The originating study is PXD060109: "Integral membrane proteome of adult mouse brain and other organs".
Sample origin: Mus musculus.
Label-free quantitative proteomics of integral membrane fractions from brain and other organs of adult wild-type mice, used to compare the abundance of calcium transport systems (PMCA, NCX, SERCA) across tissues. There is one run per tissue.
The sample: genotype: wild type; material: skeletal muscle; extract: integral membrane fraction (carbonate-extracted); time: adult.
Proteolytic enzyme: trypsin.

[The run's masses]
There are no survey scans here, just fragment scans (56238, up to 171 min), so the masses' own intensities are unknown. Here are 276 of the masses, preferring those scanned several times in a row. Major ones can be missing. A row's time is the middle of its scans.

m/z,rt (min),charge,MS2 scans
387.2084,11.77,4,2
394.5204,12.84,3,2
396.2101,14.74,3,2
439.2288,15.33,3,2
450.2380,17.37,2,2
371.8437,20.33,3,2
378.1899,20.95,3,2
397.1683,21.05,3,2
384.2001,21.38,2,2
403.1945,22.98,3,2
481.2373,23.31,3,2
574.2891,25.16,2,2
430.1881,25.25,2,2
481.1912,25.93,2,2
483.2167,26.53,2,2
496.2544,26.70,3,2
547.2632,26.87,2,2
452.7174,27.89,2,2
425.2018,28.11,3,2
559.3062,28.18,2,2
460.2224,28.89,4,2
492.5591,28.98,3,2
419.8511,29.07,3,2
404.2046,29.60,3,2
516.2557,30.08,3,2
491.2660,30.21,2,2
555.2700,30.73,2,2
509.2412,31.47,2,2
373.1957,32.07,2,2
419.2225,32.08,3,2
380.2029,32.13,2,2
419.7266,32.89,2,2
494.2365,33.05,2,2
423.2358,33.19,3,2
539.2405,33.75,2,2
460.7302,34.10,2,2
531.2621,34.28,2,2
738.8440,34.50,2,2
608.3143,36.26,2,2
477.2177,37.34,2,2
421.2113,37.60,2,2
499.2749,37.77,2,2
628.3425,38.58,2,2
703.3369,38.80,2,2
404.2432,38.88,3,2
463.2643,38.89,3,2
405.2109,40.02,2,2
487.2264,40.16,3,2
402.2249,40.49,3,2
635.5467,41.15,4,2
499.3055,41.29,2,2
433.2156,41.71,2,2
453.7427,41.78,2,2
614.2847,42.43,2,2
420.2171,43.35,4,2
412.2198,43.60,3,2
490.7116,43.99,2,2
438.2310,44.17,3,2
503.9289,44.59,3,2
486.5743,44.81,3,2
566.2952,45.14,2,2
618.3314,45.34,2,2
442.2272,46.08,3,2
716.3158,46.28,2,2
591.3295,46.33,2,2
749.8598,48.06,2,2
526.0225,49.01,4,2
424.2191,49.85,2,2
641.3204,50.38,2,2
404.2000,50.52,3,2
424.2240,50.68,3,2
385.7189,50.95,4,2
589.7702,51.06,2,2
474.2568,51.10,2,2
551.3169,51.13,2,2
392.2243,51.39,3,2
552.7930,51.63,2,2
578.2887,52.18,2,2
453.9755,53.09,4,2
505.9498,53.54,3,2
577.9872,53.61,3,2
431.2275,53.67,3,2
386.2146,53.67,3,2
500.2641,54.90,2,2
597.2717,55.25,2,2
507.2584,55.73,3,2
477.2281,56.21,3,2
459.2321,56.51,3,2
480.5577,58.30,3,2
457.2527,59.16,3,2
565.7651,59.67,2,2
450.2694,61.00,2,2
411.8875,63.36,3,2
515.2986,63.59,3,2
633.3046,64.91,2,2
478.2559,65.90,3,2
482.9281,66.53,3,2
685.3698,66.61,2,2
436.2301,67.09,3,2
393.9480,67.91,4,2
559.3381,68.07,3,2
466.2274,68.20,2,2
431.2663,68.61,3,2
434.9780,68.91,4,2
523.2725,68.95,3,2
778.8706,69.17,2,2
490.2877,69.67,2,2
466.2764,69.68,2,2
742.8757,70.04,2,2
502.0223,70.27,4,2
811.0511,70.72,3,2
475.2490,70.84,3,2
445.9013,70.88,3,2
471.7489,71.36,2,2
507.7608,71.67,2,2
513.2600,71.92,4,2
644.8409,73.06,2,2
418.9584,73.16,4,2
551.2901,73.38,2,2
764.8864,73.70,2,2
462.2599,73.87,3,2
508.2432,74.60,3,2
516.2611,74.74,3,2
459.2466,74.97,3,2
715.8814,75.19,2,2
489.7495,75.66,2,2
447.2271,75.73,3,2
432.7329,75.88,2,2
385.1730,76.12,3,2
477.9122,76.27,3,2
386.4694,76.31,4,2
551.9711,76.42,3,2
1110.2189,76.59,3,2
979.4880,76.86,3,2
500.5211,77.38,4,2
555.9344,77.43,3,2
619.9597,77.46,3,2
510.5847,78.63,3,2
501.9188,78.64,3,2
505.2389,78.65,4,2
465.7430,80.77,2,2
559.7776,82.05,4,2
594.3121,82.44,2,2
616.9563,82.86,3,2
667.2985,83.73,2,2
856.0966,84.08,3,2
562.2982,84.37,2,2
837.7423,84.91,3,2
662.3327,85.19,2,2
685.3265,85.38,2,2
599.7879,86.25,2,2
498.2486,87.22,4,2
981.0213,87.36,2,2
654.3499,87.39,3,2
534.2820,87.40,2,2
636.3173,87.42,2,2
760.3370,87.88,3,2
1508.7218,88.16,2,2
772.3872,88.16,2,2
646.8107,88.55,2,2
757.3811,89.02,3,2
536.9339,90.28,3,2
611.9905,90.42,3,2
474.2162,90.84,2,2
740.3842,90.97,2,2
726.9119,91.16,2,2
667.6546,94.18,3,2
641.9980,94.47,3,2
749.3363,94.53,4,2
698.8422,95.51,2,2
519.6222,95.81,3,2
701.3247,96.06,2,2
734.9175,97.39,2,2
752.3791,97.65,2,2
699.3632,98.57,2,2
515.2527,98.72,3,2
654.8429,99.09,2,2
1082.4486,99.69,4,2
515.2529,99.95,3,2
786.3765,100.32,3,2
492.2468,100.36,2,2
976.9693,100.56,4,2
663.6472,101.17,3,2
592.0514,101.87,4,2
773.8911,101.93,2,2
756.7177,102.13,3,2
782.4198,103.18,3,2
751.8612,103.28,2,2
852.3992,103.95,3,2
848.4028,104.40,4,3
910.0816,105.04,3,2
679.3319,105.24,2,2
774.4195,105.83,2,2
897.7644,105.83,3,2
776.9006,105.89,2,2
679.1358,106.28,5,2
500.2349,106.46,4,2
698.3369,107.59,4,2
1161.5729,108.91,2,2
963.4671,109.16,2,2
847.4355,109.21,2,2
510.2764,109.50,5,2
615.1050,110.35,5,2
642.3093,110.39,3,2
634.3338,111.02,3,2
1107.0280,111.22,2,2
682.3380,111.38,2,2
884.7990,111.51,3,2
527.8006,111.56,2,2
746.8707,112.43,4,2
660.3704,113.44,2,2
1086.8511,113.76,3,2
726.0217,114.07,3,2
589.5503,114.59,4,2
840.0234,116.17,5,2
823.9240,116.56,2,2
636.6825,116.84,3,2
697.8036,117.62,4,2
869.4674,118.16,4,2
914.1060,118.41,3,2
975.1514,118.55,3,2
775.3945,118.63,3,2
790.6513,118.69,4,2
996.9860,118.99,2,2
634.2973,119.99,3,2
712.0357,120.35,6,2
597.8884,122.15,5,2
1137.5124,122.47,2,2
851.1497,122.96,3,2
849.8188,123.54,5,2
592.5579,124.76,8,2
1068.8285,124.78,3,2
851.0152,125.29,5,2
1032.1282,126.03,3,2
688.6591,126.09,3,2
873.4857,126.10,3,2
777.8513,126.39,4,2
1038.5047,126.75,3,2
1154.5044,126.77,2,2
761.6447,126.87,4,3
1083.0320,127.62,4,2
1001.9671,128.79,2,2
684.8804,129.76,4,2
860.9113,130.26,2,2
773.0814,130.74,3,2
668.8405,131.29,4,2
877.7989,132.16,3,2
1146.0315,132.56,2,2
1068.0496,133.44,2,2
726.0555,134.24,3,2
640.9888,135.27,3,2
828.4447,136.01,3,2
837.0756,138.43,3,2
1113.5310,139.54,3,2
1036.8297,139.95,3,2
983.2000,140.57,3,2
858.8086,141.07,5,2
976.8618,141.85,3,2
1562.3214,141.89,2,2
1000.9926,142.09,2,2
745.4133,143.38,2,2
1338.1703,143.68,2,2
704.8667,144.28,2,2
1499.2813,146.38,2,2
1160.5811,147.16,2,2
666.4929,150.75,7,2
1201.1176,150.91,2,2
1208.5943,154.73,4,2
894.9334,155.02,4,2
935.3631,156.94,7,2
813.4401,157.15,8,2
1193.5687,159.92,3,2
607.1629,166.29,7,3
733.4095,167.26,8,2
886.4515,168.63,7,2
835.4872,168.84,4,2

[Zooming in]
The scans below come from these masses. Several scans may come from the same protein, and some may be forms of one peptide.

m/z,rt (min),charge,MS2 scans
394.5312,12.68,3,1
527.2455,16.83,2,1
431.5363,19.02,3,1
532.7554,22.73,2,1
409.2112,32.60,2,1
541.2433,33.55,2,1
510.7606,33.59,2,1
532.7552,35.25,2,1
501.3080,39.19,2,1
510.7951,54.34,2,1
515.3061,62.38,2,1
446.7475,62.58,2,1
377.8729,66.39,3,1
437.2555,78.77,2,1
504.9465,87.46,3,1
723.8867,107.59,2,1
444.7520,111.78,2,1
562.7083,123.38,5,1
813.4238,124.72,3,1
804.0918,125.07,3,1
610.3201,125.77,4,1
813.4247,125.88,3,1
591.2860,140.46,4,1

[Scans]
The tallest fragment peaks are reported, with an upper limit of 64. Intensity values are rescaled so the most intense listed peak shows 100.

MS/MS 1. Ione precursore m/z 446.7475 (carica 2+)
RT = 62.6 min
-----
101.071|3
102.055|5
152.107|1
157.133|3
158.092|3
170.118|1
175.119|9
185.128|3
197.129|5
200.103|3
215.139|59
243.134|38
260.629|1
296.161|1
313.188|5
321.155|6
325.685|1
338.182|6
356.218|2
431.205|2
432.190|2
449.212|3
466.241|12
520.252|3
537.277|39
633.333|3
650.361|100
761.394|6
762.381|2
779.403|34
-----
Sequence: LELAQYR, almost certain, 99%
Protein: ATP synthase F(1) complex subunit alpha, mitochondrial (Atp5f1a, Q03265)
Ions assigned: y(5) (650.361); a(2) (215.139); y(4) (537.277); b(2) (243.134); y(6) (779.403); y(3) (466.241); y(1) (175.119); y(2)-NH3 (321.155); y(2) (338.182); y(6)-H2O (761.394); Imm-E (102.055); LAQ internal (313.188); y(5)-NH3 (633.333); y(3)-NH3 (449.212); y(1)-NH3 (158.092); AQ internal (200.103); y(4)-NH3 (520.252); LA-CO internal (157.133); Imm-Q (101.071); LA internal (185.128); y(6)-NH3 (762.381); b(3) (356.218); y(5)^2+ (325.685); y(4)-NH3^2+ (260.629)

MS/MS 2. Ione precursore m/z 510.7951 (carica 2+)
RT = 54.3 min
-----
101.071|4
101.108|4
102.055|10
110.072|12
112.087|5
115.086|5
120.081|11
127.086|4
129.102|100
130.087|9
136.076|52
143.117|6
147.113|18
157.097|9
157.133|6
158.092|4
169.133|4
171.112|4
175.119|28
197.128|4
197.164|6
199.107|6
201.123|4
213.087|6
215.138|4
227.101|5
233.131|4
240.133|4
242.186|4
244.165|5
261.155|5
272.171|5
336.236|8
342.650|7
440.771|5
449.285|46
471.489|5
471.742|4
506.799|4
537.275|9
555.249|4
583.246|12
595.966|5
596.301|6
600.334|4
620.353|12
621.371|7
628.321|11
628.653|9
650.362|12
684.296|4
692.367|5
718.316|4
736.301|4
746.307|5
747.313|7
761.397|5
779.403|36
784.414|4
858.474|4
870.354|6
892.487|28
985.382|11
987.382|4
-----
Compared with scan 1, the neutral mass is about 128.10 Da heavier. Recurring here: scan 1's y(1), y(4), y(5) and y(6).
Sequence: KLELAQYR, almost certain, 99%
Protein: ATP synthase F(1) complex subunit alpha, mitochondrial (Atp5f1a, Q03265)
Ions assigned: Imm-Y (136.076); y(6) (779.403); y(7) (892.487); y(1) (175.119); y(5) (650.362); Imm-E (102.055); y(4) (537.275); y(6)-H2O (761.397); Imm-R-NH3 (112.087); Imm-Q (101.071); y(1)-NH3 (158.092); a(1) (101.108); b(2) (242.186)

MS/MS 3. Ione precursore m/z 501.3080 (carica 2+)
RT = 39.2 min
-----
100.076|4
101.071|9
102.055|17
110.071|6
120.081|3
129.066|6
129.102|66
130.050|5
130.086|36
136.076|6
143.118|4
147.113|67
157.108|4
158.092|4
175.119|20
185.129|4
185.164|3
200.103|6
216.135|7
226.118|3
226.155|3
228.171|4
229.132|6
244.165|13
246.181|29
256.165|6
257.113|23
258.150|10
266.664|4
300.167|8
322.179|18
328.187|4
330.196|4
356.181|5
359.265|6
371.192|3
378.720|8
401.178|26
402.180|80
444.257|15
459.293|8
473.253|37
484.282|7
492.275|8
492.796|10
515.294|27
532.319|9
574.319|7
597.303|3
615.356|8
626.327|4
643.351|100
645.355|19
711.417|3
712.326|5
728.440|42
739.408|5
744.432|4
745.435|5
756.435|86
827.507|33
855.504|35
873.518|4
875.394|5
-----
Sequence: RSTVAQLVK, almost certain, 99%
Protein: ATP synthase F(1) complex subunit alpha, mitochondrial (Atp5f1a, Q03265)
Ions assigned: b(6) (643.351); b(7) (756.435); y(1) (147.113); y(1)-H2O (129.102); a(7) (728.440); y(1)-NH3 (130.086); b(8) (855.504); a(8) (827.507); y(2) (246.181); b(5) (515.294); b(6)^2+ (322.179); b(4) (444.257); y(4)^2+ (244.165); b(5)^2+ (258.150); prec-NH3^2+ (492.796); Imm-Q (101.071); a(6) (615.356); b(7)^2+ (378.720); AQ internal (200.103); y(3) (359.265); b(7)-NH3 (739.408); b(6)-NH3 (626.327); y(2)-H2O (228.171)

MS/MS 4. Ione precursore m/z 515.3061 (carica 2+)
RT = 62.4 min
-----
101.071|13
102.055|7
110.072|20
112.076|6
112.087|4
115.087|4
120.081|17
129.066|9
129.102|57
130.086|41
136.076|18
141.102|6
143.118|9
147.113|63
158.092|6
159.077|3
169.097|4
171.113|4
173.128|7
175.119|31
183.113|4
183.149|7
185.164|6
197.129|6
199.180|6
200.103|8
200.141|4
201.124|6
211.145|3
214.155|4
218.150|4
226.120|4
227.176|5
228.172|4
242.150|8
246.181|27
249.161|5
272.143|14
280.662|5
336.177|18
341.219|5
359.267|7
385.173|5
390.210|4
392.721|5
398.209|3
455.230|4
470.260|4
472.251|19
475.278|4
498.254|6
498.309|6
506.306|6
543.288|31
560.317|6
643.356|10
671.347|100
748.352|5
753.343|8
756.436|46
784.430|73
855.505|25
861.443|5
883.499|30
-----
Sequence: RS(fo)TVAQLVK, about even, 45%; alternatively RST(fo)VAQLVK, less likely, 25%; alternatively (fo)-RSTVAQLVK, less likely, 10%
Protein: ATP synthase F(1) complex subunit alpha, mitochondrial (Atp5f1a, Q03265), if the peptide is right
Ions assigned for the first candidate: b(6) (671.347); b(7) (784.430); y(1) (147.113); y(1)-H2O (129.102); a(7) (756.436); y(1)-NH3 (130.086); b(5) (543.288); b(8) (883.499); y(2) (246.181); a(8) (855.505); b(4) (472.251); b(6)^2+ (336.177); Imm-Q (101.071); a(6) (643.356); VA-CO internal (143.118); QL internal (242.150); AQ internal (200.103); y(3) (359.267); TV-CO internal (173.128); TV internal (201.124); prec-H2O^2+ (506.306); b(7)^2+ (392.721); QLV internal (341.219); QL-CO internal (214.155); VA internal (171.113); TV-H2O internal (183.113); y(2)-H2O (228.172); Imm-R-NH3 (112.087)

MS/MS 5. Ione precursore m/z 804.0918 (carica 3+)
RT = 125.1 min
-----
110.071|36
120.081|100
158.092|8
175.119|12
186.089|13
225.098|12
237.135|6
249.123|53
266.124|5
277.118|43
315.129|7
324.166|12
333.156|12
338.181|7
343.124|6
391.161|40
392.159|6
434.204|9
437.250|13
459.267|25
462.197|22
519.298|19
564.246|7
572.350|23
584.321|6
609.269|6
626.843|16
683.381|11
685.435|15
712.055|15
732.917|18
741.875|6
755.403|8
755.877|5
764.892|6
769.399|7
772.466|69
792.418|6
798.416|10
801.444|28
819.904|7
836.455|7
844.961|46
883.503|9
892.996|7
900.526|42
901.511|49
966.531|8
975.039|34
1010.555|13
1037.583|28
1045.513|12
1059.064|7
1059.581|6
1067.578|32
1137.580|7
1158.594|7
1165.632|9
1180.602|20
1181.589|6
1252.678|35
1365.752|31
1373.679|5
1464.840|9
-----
Sequence: FENAFLSHVISQHQSLLGNIR, almost certain, 99%
Protein: ATP synthase F(1) complex subunit alpha, mitochondrial (Atp5f1a, Q03265)
Ions assigned: Imm-F (120.081); y(7) (772.466); a(2) (249.123); y(16)^2+ (901.511); y(15)^2+ (844.961); b(2) (277.118); y(8) (900.526); b(3) (391.161); Imm-H (110.071); y(11) (1252.678); y(17)^2+ (975.039); y(19)^2+ (1067.578); y(12) (1365.752); y(14)^2+ (801.444); y(9) (1037.583); y(4) (459.267); y(5) (572.350); b(4) (462.197); y(9)^2+ (519.298); y(13)^2+ (732.917); y(11)^2+ (626.843); y(19)^3+ (712.055); y(6) (685.435); NA internal (186.089); y(18)^2+ (1010.555); LSHV internal (437.250); NAF internal (333.156); SH internal (225.098); SHV internal (324.166); y(1) (175.119); b(9) (1045.513); y(12)^2+ (683.381); prec-NH3^3+ (798.416); y(13) (1464.840); y(10) (1165.632); y(8)-NH3 (883.503); a(4) (434.204); y(17)-NH3^2+ (966.531); y(1)-NH3 (158.092); b(14)^2+ (819.904); y(19)-NH3^2+ (1059.064); b(10) (1158.594); ENA internal (315.129); LSH internal (338.181); y(16)-NH3^2+ (892.996); y(15)-NH3^2+ (836.455); HV internal (237.135); b(5) (609.269); b(13)^2+ (755.877); b(12) (1373.679); QH internal (266.124)

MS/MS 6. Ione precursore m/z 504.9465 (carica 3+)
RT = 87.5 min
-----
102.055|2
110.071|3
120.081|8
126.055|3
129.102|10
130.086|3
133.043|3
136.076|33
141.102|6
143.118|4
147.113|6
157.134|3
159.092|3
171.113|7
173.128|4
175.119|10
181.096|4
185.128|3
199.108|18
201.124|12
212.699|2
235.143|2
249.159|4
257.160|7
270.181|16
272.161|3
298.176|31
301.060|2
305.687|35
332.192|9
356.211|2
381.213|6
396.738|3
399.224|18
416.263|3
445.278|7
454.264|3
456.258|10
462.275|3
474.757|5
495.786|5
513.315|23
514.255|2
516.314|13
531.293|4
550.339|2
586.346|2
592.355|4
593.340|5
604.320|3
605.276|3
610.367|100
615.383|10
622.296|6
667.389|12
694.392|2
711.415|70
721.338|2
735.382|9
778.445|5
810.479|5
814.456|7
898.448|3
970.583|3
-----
Sequence: K(cam)LYC(cam)IYVAIGQK, about even, 50%; alternatively (cam)-KLYC(cam)IYVAIGQK, less likely, 20%
Protein: ATP synthase F(1) complex subunit alpha, mitochondrial (Atp5f1a, Q03265), if the peptide is right
Ions assigned for the first candidate: Imm-Y (136.076); y(5) (516.314); y(1)-H2O (129.102); y(6) (615.383); b(5) (735.382); y(3) (332.192); y(2)-H2O (257.160); y(4) (445.278); y(1) (147.113); b(4) (622.296); b(2)-H2O^2+ (141.102); y(7)-NH3^2+ (381.213); y(7) (778.445); y(1)-NH3 (130.086); Imm-C(cam) (133.043); b(6) (898.448); b(3) (462.275); b(4)-NH3 (605.276)

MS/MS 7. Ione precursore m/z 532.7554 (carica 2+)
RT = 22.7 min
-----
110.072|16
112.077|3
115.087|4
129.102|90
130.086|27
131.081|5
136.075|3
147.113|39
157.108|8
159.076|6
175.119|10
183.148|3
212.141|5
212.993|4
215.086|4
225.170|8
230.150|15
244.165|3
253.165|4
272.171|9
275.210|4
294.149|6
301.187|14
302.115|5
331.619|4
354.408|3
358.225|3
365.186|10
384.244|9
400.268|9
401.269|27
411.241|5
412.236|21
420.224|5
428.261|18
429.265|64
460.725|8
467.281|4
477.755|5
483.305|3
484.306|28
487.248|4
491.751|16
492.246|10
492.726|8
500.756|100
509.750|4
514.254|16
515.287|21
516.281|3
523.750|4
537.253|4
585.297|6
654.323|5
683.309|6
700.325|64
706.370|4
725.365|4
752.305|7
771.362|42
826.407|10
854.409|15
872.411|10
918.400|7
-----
Sequence: RLT(fo)DADAM(ox)K, more likely than not, 80%; alternatively (fo)-RLTDADAM(ox)K, less likely, 10%
Protein: ATP synthase F(1) complex subunit alpha, mitochondrial (Atp5f1a, Q03265)
Ions assigned for the first candidate: prec-CH4SO^2+ (500.756); y(1)-H2O (129.102); b(6) (700.325); b(7) (771.362); y(1) (147.113); y(1)-NH3 (130.086); y(2)-CH4SO (230.150); y(3)-CH4SO (301.187); y(3) (365.186); b(8) (918.400); b(5) (585.297); y(2) (294.149); y(5)-CH4SO (487.248); prec-H2O^2+ (523.750); b(2)-NH3 (253.165)

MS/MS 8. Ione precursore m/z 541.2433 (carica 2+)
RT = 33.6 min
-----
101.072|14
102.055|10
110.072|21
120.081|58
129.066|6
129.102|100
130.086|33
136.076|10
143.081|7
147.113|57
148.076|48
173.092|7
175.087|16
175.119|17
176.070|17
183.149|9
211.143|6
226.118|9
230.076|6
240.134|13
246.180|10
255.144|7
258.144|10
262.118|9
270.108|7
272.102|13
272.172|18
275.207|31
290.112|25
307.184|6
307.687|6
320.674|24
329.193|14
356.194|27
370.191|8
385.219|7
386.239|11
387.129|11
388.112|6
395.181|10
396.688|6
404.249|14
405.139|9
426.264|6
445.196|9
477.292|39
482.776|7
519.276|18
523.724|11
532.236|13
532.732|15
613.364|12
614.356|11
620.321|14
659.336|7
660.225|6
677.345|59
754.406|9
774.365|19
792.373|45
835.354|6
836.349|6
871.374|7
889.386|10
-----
Sequence: (fo)-FNDGTDEKK, more likely than not, 80%
Protein: ATP synthase F(1) complex subunit alpha, mitochondrial (Atp5f1a, Q03265), if the peptide is right
Ions assigned: y(1)-H2O (129.102); y(6) (677.345); Imm-F (120.081); y(1) (147.113); a(1) (148.076); y(7) (792.373); y(1)-NH3 (130.086); y(2) (275.207); b(2) (290.112); y(7)-H2O (774.365); y(4) (519.276); b(1) (176.070); prec-NH3^2+ (532.732); y(3) (404.249); y(5) (620.321); b(2)-H2O (272.102); EK-H2O internal (240.134); prec-H2O^2+ (532.236); y(3)-H2O (386.239); b(3)-H2O (387.129); y(8)-NH3 (889.386); Imm-E (102.055); EK internal (258.144); y(8)-NH3^2+ (445.196); a(2) (262.118); b(3) (405.139); y(6)-H2O (659.336); b(3)-NH3 (388.112); b(6)-H2O (660.225); ND internal (230.076); y(7)^2+ (396.688)

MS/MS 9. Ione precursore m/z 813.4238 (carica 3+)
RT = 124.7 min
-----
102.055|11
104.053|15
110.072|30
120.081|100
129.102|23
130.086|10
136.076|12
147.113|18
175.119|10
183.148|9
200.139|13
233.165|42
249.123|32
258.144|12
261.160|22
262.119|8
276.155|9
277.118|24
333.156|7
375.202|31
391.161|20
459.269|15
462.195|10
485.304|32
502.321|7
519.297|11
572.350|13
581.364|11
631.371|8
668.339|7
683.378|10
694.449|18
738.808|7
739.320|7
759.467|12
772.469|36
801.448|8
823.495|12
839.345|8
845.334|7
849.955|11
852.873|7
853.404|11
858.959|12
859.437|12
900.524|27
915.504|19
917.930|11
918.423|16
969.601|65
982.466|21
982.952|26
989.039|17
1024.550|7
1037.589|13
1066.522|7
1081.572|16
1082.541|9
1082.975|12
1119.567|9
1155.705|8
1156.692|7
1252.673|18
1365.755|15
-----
Relative to scan 5, the neutral mass is about 28.00 Da heavier. The peaks in common include that scan's y(7), y(8), y(9), y(9)^2+, y(11), y(12), y(12)^2+ and y(14)^2+. Shifted by that mass, divided by the ion's charge: that scan's y(15)^2+ to 858.959, y(16)^2+ to 915.504, y(17)^2+ to 989.039, y(18)^2+ to 1024.550, y(19)^2+ to 1081.572.
Sequence: FENAFLS(fo)HVISQHQSLLGNIR, highly likely, 90%
Protein: ATP synthase F(1) complex subunit alpha, mitochondrial (Atp5f1a, Q03265)
Ions assigned: Imm-F (120.081); FL-CO internal (233.165); y(7) (772.469); a(2) (249.123); Imm-H (110.072); y(8) (900.524); b(2) (277.118); FL internal (261.160); b(3) (391.161); y(16)^2+ (915.504); y(11) (1252.673); y(17)^2+ (989.039); y(19)^2+ (1081.572); y(4) (459.269); y(12) (1365.755); y(9) (1037.589); y(5) (572.350); y(15)^2+ (858.959); y(15)-H2O^2+ (849.955); y(9)^2+ (519.297); Imm-E (102.055); y(1) (175.119); b(4) (462.195); y(12)^2+ (683.378); y(14)^2+ (801.448); y(18)^2+ (1024.550); NAF internal (333.156)

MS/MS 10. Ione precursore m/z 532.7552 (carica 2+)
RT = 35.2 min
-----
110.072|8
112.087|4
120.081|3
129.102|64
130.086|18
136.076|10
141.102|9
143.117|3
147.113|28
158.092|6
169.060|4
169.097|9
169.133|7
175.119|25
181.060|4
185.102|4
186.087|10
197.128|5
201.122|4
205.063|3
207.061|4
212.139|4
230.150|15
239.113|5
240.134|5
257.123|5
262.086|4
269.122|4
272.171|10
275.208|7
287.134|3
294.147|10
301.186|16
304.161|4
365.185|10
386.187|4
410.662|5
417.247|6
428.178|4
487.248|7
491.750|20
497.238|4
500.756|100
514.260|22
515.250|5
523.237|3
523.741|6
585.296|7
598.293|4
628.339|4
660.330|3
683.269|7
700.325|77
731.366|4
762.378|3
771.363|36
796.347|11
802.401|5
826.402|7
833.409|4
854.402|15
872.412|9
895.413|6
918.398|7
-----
Sequence: (fo)-RLTDADAM(ox)K, more likely than not, 75%; alternatively RLT(fo)DADAM(ox)K, less likely, 5%
Protein: ATP synthase F(1) complex subunit alpha, mitochondrial (Atp5f1a, Q03265)
Ions assigned for the first candidate: prec-CH4SO^2+ (500.756); b(6) (700.325); y(1)-H2O (129.102); b(7) (771.363); y(1) (147.113); b(4) (514.260); y(1)-NH3 (130.086); y(3)-CH4SO (301.186); b(8)-CH4SO (854.402); y(2)-CH4SO (230.150); y(3) (365.185); y(2) (294.147); y(5)-CH4SO (487.248); b(5) (585.296); b(8) (918.398); b(7)^2+ (386.187); Imm-R-NH3 (112.087); b(4)-NH3 (497.238); b(1) (185.102)

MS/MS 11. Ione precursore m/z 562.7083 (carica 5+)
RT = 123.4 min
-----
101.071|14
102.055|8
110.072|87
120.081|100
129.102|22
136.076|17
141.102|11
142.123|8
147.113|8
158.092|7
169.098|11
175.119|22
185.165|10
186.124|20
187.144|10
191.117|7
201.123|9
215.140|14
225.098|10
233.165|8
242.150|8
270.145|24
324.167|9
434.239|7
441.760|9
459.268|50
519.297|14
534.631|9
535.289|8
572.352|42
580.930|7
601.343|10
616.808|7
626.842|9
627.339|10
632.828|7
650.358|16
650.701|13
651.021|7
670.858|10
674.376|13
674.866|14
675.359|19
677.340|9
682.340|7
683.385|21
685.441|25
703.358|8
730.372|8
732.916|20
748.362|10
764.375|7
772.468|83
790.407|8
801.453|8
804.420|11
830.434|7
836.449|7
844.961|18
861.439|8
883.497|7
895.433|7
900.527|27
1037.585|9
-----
Against scan 5, the neutral mass is about 399.25 Da heavier. Recurring here: that scan's y(8), y(9), y(9)^2+, y(11)^2+, y(12)^2+, y(13)^2+, y(14)^2+ and y(15)^2+. Shifted by that mass: scan 5's b(3) to 790.407 (b(6) here), b(4) to 861.439 (b(7) here).
Sequence: ITK(cam)FENAFLSHVISQHQSLLGNIR, about even, 55%; alternatively ITKFE(cam)NAFLSHVISQHQSLLGNIR, less likely, 10%
Protein: ATP synthase F(1) complex subunit alpha, mitochondrial (Atp5f1a, Q03265), if the peptide is right
Ions assigned for the first candidate: Imm-F (120.081); Imm-H (110.072); y(7) (772.468); y(4) (459.268); y(5) (572.352); y(8) (900.527); y(6) (685.441); y(1) (175.119); y(12)^2+ (683.385); y(13)^2+ (732.916); y(15)^2+ (844.961); y(17)^3+ (650.358); y(12)-NH3^2+ (674.866); Imm-Q (101.071); b(2) (215.140); y(9)^2+ (519.297); y(12)-H2O^2+ (674.376); y(16)^3+ (601.343); SH internal (225.098); y(11)^2+ isotope (627.339); a(2) (187.144); SHV internal (324.167); y(14)^3+ (534.631); y(11)^2+ (626.842); y(9) (1037.585); LS internal (201.123); y(8)-H2O^2+ (441.760); b(6) (790.407); Imm-E (102.055); b(7) (861.439); y(14)^2+ (801.453); y(8)-NH3 (883.497); y(1)-NH3 (158.092); y(15)-NH3^2+ (836.449); TK(cam)F internal (434.239)

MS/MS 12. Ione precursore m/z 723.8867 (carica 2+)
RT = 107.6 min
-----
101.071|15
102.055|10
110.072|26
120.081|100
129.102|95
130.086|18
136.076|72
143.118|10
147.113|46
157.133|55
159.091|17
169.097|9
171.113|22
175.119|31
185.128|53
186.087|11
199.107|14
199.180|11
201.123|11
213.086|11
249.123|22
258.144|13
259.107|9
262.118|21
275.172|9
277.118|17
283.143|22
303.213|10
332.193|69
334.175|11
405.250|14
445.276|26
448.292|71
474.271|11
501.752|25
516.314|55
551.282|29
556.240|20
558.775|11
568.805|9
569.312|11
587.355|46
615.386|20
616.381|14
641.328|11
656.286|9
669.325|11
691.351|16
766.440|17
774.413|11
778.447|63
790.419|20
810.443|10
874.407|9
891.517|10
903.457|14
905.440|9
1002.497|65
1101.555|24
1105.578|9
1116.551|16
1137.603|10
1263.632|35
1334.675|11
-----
Sequence: KLYC(triox)IYVAIGQK, highly likely, 90%
Protein: ATP synthase F(1) complex subunit alpha, mitochondrial (Atp5f1a, Q03265)
Ions assigned: y(1)-H2O (129.102); Imm-Y (136.076); y(3) (332.193); b(8) (1002.497); y(7) (778.447); y(5) (516.314); y(1) (147.113); y(4) (445.276); b(8)^2+ (501.752); b(4) (556.240); y(6) (615.386); y(1)-NH3 (130.086); Imm-Q (101.071); b(3) (405.250); y(2)-NH3 (258.144); YVA internal (334.175); b(5) (669.325); a(5) (641.328); y(2) (275.172)

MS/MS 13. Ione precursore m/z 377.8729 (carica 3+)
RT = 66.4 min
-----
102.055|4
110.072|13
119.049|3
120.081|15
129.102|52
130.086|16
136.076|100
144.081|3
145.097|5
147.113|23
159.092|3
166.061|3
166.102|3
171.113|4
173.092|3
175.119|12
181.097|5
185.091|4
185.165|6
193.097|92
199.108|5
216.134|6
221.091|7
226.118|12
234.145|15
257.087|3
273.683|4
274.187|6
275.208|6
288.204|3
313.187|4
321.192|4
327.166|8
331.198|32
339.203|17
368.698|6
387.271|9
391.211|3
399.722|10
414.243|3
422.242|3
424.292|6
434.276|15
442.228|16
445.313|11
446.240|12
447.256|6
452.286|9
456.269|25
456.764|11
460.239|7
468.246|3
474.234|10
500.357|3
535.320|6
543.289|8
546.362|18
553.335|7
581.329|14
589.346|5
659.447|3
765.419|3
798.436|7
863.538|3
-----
Sequence: GYLD(-h2o)KLEPSK, highly likely, 85%
Protein: ATP synthase F(1) complex subunit alpha, mitochondrial (Atp5f1a, Q03265)
Ions assigned: Imm-Y (136.076); a(2) (193.097); y(1)-H2O (129.102); y(3) (331.198); y(1) (147.113); LD(-h2o)K internal (339.203); y(1)-NH3 (130.086); y(4)-H2O (442.228); y(2) (234.145); D(-h2o)K internal (226.118); y(7)^2+ (399.722); LD(-h2o)KL internal (452.286); y(4) (460.239); y(7) (798.436); b(2) (221.091); y(2)-H2O (216.134); y(8)-H2O^2+ (447.256); Imm-E (102.055); y(3)-H2O (313.187); PS internal (185.091); y(7)-NH3^2+ (391.211); y(3)^2+ (166.102); D(-h2o)KLE internal (468.246)

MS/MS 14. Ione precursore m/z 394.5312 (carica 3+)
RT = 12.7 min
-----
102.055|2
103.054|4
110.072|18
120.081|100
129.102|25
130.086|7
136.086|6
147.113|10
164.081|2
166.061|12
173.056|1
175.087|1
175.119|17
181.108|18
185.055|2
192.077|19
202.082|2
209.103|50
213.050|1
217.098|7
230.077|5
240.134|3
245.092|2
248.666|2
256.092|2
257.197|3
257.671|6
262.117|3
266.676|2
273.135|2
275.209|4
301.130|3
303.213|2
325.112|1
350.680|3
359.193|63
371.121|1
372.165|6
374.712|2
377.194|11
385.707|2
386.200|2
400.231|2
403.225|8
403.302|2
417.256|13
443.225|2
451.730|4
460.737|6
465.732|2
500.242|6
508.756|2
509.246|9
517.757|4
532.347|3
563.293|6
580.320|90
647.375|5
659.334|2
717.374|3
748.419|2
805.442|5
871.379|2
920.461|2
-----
Sequence: FNDGTDEKKK, almost certain, 99%
Protein: ATP synthase F(1) complex subunit alpha, mitochondrial (Atp5f1a, Q03265)
Ions assigned: Imm-F (120.081); y(1)-H2O (129.102); y(1) (147.113); y(9)-NH3^2+ (509.246); y(7)^2+ (403.225); y(1)-NH3 (130.086); y(8)^2+ (460.737); y(4)-H2O^2+ (257.671); y(5) (647.375); y(7) (805.442); y(9)^2+ (517.757); y(8)-H2O^2+ (451.730); y(2) (275.209); b(2) (262.117); y(4) (532.347); y(2)-H2O (257.197); y(4)^2+ (266.676); b(2)-NH3 (245.092); y(9)-H2O^2+ (508.756); y(3) (403.302); y(6) (748.419); y(8) (920.461); y(6)^2+ (374.712); Imm-E (102.055)

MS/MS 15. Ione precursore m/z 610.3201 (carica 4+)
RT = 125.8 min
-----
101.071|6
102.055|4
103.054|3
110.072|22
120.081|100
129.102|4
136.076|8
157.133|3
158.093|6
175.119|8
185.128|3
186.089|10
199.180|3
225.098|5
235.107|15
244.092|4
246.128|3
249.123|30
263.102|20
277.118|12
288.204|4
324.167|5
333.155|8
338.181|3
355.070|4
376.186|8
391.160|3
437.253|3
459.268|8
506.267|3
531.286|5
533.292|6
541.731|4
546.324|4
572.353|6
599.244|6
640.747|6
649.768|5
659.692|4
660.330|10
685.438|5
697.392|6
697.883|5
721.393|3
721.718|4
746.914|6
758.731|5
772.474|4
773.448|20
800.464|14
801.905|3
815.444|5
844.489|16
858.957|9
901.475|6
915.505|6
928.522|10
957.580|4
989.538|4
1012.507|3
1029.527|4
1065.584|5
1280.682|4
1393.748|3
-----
Same neutral mass as scan 9, in a different charge state. A modification may sit on another residue here, which would move the fragments between the two sites. The peaks in common include that scan's b(2), b(3), y(1), y(4), y(5), y(15)^2+ and y(16)^2+.
Sequence: FENAFLSHVISQHQS(fo)LLGNIR, highly likely, 90%
Protein: ATP synthase F(1) complex subunit alpha, mitochondrial (Atp5f1a, Q03265)
Ions assigned: Imm-F (120.081); a(2) (249.123); Imm-H (110.072); y(7) (800.464); b(2) (277.118); NA internal (186.089); y(8) (928.522); y(15)^2+ (858.957); y(1) (175.119); y(4) (459.268); NAF internal (333.155); y(16)^2+ (915.505); y(5) (572.353); y(9)^2+ (533.292); y(1)-NH3 (158.093); y(13)^2+ (746.914); y(12)^2+ (697.392); Imm-Q (101.071); SH internal (225.098); SHV internal (324.167); y(9) (1065.584); y(6) (685.438); y(14)^2+ (815.444); y(11) (1280.682); y(17)^3+ (659.692); Imm-E (102.055); y(2) (288.204); EN internal (244.092); LSHV internal (437.253); y(19)^3+ (721.393); LSH internal (338.181); b(3) (391.160); y(12) (1393.748)

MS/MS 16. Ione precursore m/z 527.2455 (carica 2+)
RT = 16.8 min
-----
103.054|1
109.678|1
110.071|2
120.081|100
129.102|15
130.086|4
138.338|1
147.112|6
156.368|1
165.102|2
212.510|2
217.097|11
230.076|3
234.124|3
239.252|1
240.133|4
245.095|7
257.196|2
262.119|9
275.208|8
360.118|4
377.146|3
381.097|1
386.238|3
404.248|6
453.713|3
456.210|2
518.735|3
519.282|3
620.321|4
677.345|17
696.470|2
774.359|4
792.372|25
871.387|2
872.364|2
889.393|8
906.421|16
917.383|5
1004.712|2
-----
Against scan 14, the neutral mass is about 128.10 Da lighter. Recurring here: that scan's b(2), y(1) and y(2). Moved by the same mass: that scan's y(4) to 404.248 (y(3) here), y(5) to 519.282 (y(4) here), y(6) to 620.321 (y(5) here), y(7) to 677.345 (y(6) here), y(8) to 792.372 (y(7) here).
Sequence: FNDGTDEKK, almost certain, 99%
Protein: ATP synthase F(1) complex subunit alpha, mitochondrial (Atp5f1a, Q03265)
Ions assigned: Imm-F (120.081); y(7) (792.372); y(6) (677.345); y(8) (906.421); y(1)-H2O (129.102); b(2) (262.119); y(2) (275.208); y(8)-NH3 (889.393); b(2)-NH3 (245.095); y(1) (147.112); y(3) (404.248); b(3)-NH3 (360.118); y(5) (620.321); y(1)-NH3 (130.086); y(7)-H2O (774.359); a(2) (234.124); y(4) (519.282); y(8)^2+ (453.713); y(3)-H2O (386.238); prec-NH3^2+ (518.735); b(3) (377.146); ND internal (230.076); y(2)-H2O (257.196)

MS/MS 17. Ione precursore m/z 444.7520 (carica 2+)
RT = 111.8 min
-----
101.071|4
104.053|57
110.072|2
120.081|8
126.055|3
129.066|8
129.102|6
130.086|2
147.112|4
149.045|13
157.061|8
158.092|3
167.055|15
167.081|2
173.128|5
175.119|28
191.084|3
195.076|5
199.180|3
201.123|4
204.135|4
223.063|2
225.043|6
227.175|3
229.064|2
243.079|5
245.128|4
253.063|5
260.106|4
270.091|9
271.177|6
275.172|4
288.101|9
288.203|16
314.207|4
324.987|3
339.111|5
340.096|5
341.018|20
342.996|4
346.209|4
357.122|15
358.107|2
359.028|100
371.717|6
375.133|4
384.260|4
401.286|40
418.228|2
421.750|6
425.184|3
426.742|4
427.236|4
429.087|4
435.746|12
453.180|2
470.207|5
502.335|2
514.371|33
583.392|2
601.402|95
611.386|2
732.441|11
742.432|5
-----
Sequence: (fo)-QMSLLLR, highly likely, 90%
Protein: ATP synthase F(1) complex subunit alpha, mitochondrial (Atp5f1a, Q03265)
Ions assigned: y(5) (601.402); Imm-M (104.053); y(3) (401.286); y(4) (514.371); y(1) (175.119); y(2) (288.203); b(3)-H2O (357.122); prec-H2O^2+ (435.746); y(6) (732.441); b(2)-H2O (270.091); b(2) (288.101); b(1) (157.061); a(1) (129.066); y(2)-NH3 (271.177); SL-CO internal (173.128); b(4)-H2O (470.207); a(2) (260.106); y(3)-NH3 (384.260); SL internal (201.123); SLL internal (314.207); b(3) (375.133); Imm-Q (101.071); LL-CO internal (199.180); y(1)-NH3 (158.092); LL internal (227.175); b(3)-NH3 (358.107); y(5)-H2O (583.392)

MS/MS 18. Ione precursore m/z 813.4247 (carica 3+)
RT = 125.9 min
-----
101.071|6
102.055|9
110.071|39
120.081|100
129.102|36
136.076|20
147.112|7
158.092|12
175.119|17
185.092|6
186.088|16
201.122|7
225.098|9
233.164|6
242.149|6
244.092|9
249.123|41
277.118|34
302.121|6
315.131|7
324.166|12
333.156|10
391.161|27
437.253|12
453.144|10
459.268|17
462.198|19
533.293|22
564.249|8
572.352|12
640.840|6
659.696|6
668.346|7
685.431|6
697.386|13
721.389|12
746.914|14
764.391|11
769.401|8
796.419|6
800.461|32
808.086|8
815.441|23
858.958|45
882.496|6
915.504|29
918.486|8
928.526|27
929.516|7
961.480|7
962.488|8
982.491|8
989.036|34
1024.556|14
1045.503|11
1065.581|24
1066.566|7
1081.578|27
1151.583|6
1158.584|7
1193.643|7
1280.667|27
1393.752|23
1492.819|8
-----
Same neutral mass as scan 15, in a different charge state and at about the same time. Recurring here: that scan's y(11), y(12), y(12)^2+, y(13)^2+, y(14)^2+, y(15)^2+, y(16)^2+ and y(19)^3+.
Sequence: FENAFLSHVISQHQS(fo)LLGNIR, highly likely, 90%
Protein: ATP synthase F(1) complex subunit alpha, mitochondrial (Atp5f1a, Q03265)
Ions assigned: Imm-F (120.081); y(15)^2+ (858.958); a(2) (249.123); Imm-H (110.071); b(2) (277.118); y(17)^2+ (989.036); y(7) (800.461); y(16)^2+ (915.504); y(8) (928.526); y(19)^2+ (1081.578); b(3) (391.161); y(11) (1280.667); y(9) (1065.581); y(12) (1393.752); y(14)^2+ (815.441); y(9)^2+ (533.293); b(4) (462.198); y(4) (459.268); y(1) (175.119); NA internal (186.088); y(18)^2+ (1024.556); y(13)^2+ (746.914); y(12)^2+ (697.386); SHV internal (324.166); LSHV internal (437.253); y(19)^3+ (721.389); y(5) (572.352); y(1)-NH3 (158.092); b(9) (1045.503); NAF internal (333.156); Imm-E (102.055); SH internal (225.098); EN internal (244.092); y(13) (1492.819); ENA internal (315.131); b(10) (1158.584); LS internal (201.122); y(10) (1193.643); y(6) (685.431); Imm-Q (101.071); y(11)^2+ (640.840)

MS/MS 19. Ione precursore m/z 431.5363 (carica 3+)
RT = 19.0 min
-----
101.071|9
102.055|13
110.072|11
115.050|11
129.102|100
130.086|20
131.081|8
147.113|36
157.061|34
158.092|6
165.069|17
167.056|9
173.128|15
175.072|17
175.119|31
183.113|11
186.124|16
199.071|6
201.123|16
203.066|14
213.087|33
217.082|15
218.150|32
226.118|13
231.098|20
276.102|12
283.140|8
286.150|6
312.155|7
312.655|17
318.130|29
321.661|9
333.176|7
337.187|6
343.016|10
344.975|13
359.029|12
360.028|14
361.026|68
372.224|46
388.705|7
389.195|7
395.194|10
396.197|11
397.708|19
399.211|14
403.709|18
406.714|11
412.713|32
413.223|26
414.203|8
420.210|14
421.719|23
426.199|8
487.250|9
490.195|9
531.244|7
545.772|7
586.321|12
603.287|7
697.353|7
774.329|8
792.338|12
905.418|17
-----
Sequence: SDGKIS(fo)EQSDAK, highly likely, 85%
Protein: ATP synthase F(1) complex subunit alpha, mitochondrial (Atp5f1a, Q03265)
Ions assigned: y(1)-H2O (129.102); y(1) (147.113); y(2) (218.150); y(1)-NH3 (130.086); a(2) (175.072); y(8) (905.418); y(2)-NH3 (201.123); y(4) (420.210); b(2) (203.066); Imm-E (102.055); y(7) (792.338); Imm-Q (101.071); y(7)-H2O (774.329); y(3) (333.176); y(10)^2+ (545.772); y(5)-NH3 (531.244); y(11)^2+ (603.287)

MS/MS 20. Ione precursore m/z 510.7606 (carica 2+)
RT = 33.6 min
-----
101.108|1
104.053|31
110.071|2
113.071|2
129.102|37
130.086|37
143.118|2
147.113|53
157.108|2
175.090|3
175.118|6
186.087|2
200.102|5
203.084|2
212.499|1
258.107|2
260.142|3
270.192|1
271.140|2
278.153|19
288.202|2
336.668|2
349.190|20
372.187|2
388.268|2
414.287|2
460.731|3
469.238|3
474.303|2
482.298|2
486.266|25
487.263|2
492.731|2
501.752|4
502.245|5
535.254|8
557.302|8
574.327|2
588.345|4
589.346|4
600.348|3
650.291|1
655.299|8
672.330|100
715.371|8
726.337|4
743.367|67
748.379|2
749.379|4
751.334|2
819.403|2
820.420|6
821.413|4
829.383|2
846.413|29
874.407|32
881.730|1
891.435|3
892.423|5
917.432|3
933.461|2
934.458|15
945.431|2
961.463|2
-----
Sequence: RLTDADAMK, almost certain, 99%
Protein: ATP synthase F(1) complex subunit alpha, mitochondrial (Atp5f1a, Q03265)
Ions assigned: b(6) (672.330); b(7) (743.367); y(1) (147.113); y(1)-NH3 (130.086); y(1)-H2O (129.102); b(8) (874.407); Imm-M (104.053); a(8) (846.413); b(4) (486.266); y(3) (349.190); y(2) (278.153); b(6)-NH3 (655.299); y(5) (535.254); b(5) (557.302); a(7) (715.371); prec-NH3^2+ (502.245); prec-H2O^2+ (501.752); b(7)-NH3 (726.337); AM-CO internal (175.090); b(4)-NH3 (469.238); y(2)-H2O (260.142); y(7) (751.334); ADA internal (258.107); b(7)^2+ (372.187); b(6)^2+ (336.668); AM internal (203.084); Imm-K (101.108); b(2) (270.192)

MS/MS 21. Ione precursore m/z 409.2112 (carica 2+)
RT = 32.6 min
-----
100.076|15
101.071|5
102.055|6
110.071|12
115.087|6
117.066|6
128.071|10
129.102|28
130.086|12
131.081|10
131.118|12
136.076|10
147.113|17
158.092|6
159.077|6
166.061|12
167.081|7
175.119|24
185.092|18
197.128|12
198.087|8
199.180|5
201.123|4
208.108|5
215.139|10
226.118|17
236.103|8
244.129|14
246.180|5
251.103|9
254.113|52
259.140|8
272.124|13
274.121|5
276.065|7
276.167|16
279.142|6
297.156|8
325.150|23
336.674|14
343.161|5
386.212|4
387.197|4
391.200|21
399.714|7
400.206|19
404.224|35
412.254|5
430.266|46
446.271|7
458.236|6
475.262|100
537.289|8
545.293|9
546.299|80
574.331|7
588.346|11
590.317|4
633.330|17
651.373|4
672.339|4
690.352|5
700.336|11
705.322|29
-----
Sequence: (fo)-VGSAAQTR, highly likely, 90%
Protein: ATP synthase F(1) complex subunit alpha, mitochondrial (Atp5f1a, Q03265)
Ions assigned: y(4) (475.262); y(5) (546.299); b(3)-H2O (254.113); y(3) (404.224); y(1) (175.119); b(4)-H2O (325.150); prec-H2O^2+ (400.206); b(2) (185.092); y(6) (633.330); y(2) (276.167); a(1) (100.076); y(7)-H2O^2+ (336.674); a(3) (244.129); b(3) (272.124); b(1) (128.071); SA-CO internal (131.081); y(2)-NH3 (259.140); b(2)-H2O (167.081); SA internal (159.077); y(1)-NH3 (158.092); y(4)-NH3 (458.236); Imm-Q (101.071); y(7) (690.352); b(4) (343.161); y(3)-NH3 (387.197); y(3)-H2O (386.212); y(7)-H2O (672.339)

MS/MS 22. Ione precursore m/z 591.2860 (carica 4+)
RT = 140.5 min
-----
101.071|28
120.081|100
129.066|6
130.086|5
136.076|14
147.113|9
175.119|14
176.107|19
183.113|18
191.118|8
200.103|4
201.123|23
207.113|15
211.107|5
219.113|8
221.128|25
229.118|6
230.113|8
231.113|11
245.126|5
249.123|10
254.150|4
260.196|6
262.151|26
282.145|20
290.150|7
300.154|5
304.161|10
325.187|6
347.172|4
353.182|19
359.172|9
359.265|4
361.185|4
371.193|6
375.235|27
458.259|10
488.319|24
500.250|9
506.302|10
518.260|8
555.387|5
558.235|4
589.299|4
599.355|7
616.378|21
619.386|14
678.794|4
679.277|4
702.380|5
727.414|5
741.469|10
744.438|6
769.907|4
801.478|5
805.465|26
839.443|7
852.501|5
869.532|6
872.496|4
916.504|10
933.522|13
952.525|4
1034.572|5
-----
Sequence: EVAAFAQFGSDLDAATQQLLSR with an aluminium ion in place of three protons (+23.958 Da); the site is not settled, highly likely, 90%
Protein: ATP synthase F(1) complex subunit alpha, mitochondrial (Atp5f1a, Q03265)
Ions assigned: Imm-F (120.081); Imm-Q (101.071); y(3) (375.235); y(2) (262.151); y(4) (488.319); a(2) (201.123); y(5) (616.378); b(3)-H2O (282.145); b(4)-H2O (353.182); y(1) (175.119); b(5)-H2O (500.250); AF internal (219.113); TQ internal (230.113); b(5) (518.260); AF-CO internal (191.118); AAF internal (290.150); y(5)-NH3 (599.355); b(2) (229.118); y(6) (744.438); b(4) (371.193); y(2)-NH3 (245.126); b(3) (300.154); y(6)-NH3 (727.414); b(2)-H2O (211.107); AQ internal (200.103); b(6) (589.299); FAQ internal (347.172); AAFA internal (361.185)

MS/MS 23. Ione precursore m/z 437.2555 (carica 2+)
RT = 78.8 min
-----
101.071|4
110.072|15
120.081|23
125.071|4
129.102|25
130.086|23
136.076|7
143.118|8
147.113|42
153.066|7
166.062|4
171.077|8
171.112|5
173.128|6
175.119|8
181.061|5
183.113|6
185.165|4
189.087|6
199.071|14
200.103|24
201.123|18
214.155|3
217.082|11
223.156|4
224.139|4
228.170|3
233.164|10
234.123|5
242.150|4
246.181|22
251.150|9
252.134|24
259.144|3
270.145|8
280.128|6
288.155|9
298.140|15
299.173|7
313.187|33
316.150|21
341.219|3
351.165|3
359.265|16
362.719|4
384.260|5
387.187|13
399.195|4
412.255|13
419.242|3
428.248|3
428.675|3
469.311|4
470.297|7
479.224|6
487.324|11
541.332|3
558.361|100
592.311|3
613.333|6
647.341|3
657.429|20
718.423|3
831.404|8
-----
Compared with scan 3, the neutral mass is about 128.11 Da lighter. The peaks in common include scan 3's y(1), y(2) and y(3). Shifted by that mass: that scan's b(4) to 316.150 (b(3) here), b(5) to 387.187 (b(4) here).
Sequence: (fo)-STVAQLVK, highly likely, 90%
Protein: ATP synthase F(1) complex subunit alpha, mitochondrial (Atp5f1a, Q03265)
Ions assigned: y(5) (558.361); y(1) (147.113); AQL internal (313.187); y(1)-H2O (129.102); AQ internal (200.103); y(1)-NH3 (130.086); y(2) (246.181); b(3) (316.150); y(6) (657.429); TV internal (201.123); y(3) (359.265); b(3)-H2O (298.140); b(2)-H2O (199.071); b(4) (387.187); VAQL internal (412.255); y(4) (487.324); b(2) (217.082); a(3) (288.155); VA-CO internal (143.118); VAQ internal (299.173); y(4)-NH3 (470.297); TV-CO internal (173.128); a(2) (189.087); TV-H2O internal (183.113); VA internal (171.112); y(4)-H2O (469.311); QL internal (242.150); Imm-Q (101.071); QLV internal (341.219); y(5)-NH3 (541.332); y(2)-H2O (228.170); prec-H2O^2+ (428.248); QL-CO internal (214.155)

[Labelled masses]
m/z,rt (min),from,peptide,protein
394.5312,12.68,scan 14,FNDGTDEKKK,Atp5f1a
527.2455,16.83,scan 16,FNDGTDEKK,Atp5f1a
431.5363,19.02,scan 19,SDGKIS(fo)EQSDAK,Atp5f1a
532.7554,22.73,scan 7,RLT(fo)DADAM(ox)K (site uncertain),Atp5f1a
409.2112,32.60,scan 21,(fo)-VGSAAQTR,Atp5f1a
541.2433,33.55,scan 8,(fo)-FNDGTDEKK (uncertain),"Atp5f1a, if the peptide is right"
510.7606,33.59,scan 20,RLTDADAMK,Atp5f1a
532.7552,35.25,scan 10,(fo)-RLTDADAM(ox)K (site uncertain),Atp5f1a
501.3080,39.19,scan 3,RSTVAQLVK,Atp5f1a
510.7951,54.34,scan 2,KLELAQYR,Atp5f1a
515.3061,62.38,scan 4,RS(fo)TVAQLVK (only a guess),"Atp5f1a, if the peptide is right"
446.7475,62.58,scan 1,LELAQYR,Atp5f1a
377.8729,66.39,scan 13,GYLD(-h2o)KLEPSK,Atp5f1a
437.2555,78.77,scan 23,(fo)-STVAQLVK,Atp5f1a
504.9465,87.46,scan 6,K(cam)LYC(cam)IYVAIGQK (uncertain),"Atp5f1a, if the peptide is right"
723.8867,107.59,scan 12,KLYC(triox)IYVAIGQK,Atp5f1a
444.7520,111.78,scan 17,(fo)-QMSLLLR,Atp5f1a
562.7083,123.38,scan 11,ITK(cam)FENAFLSHVISQHQSLLGNIR (uncertain),"Atp5f1a, if the peptide is right"
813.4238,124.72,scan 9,FENAFLS(fo)HVISQHQSLLGNIR,Atp5f1a
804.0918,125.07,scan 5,FENAFLSHVISQHQSLLGNIR,Atp5f1a
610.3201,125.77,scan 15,FENAFLSHVISQHQS(fo)LLGNIR,Atp5f1a
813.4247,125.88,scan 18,FENAFLSHVISQHQS(fo)LLGNIR,Atp5f1a
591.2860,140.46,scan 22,"EVAAFAQFGSDLDAATQQLLSR and an aluminium ion in place of three protons (+23.958 Da), position not fixed by the fragments",Atp5f1a

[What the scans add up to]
- Scans 1, 2, 3, 5, 7, 9, 10, 12, 13, 14, 15, 16, 17, 18, 19, 20, 21, 22 and 23: 14 peptides of ATP synthase F(1) complex subunit alpha, mitochondrial (Atp5f1a, Q03265). These scans cover residues 232-270, 323-329, 417-424, 434-463, 494-503 and 507-539 of its 553 residues. Scans 4, 6, 8 and 11 may belong here too.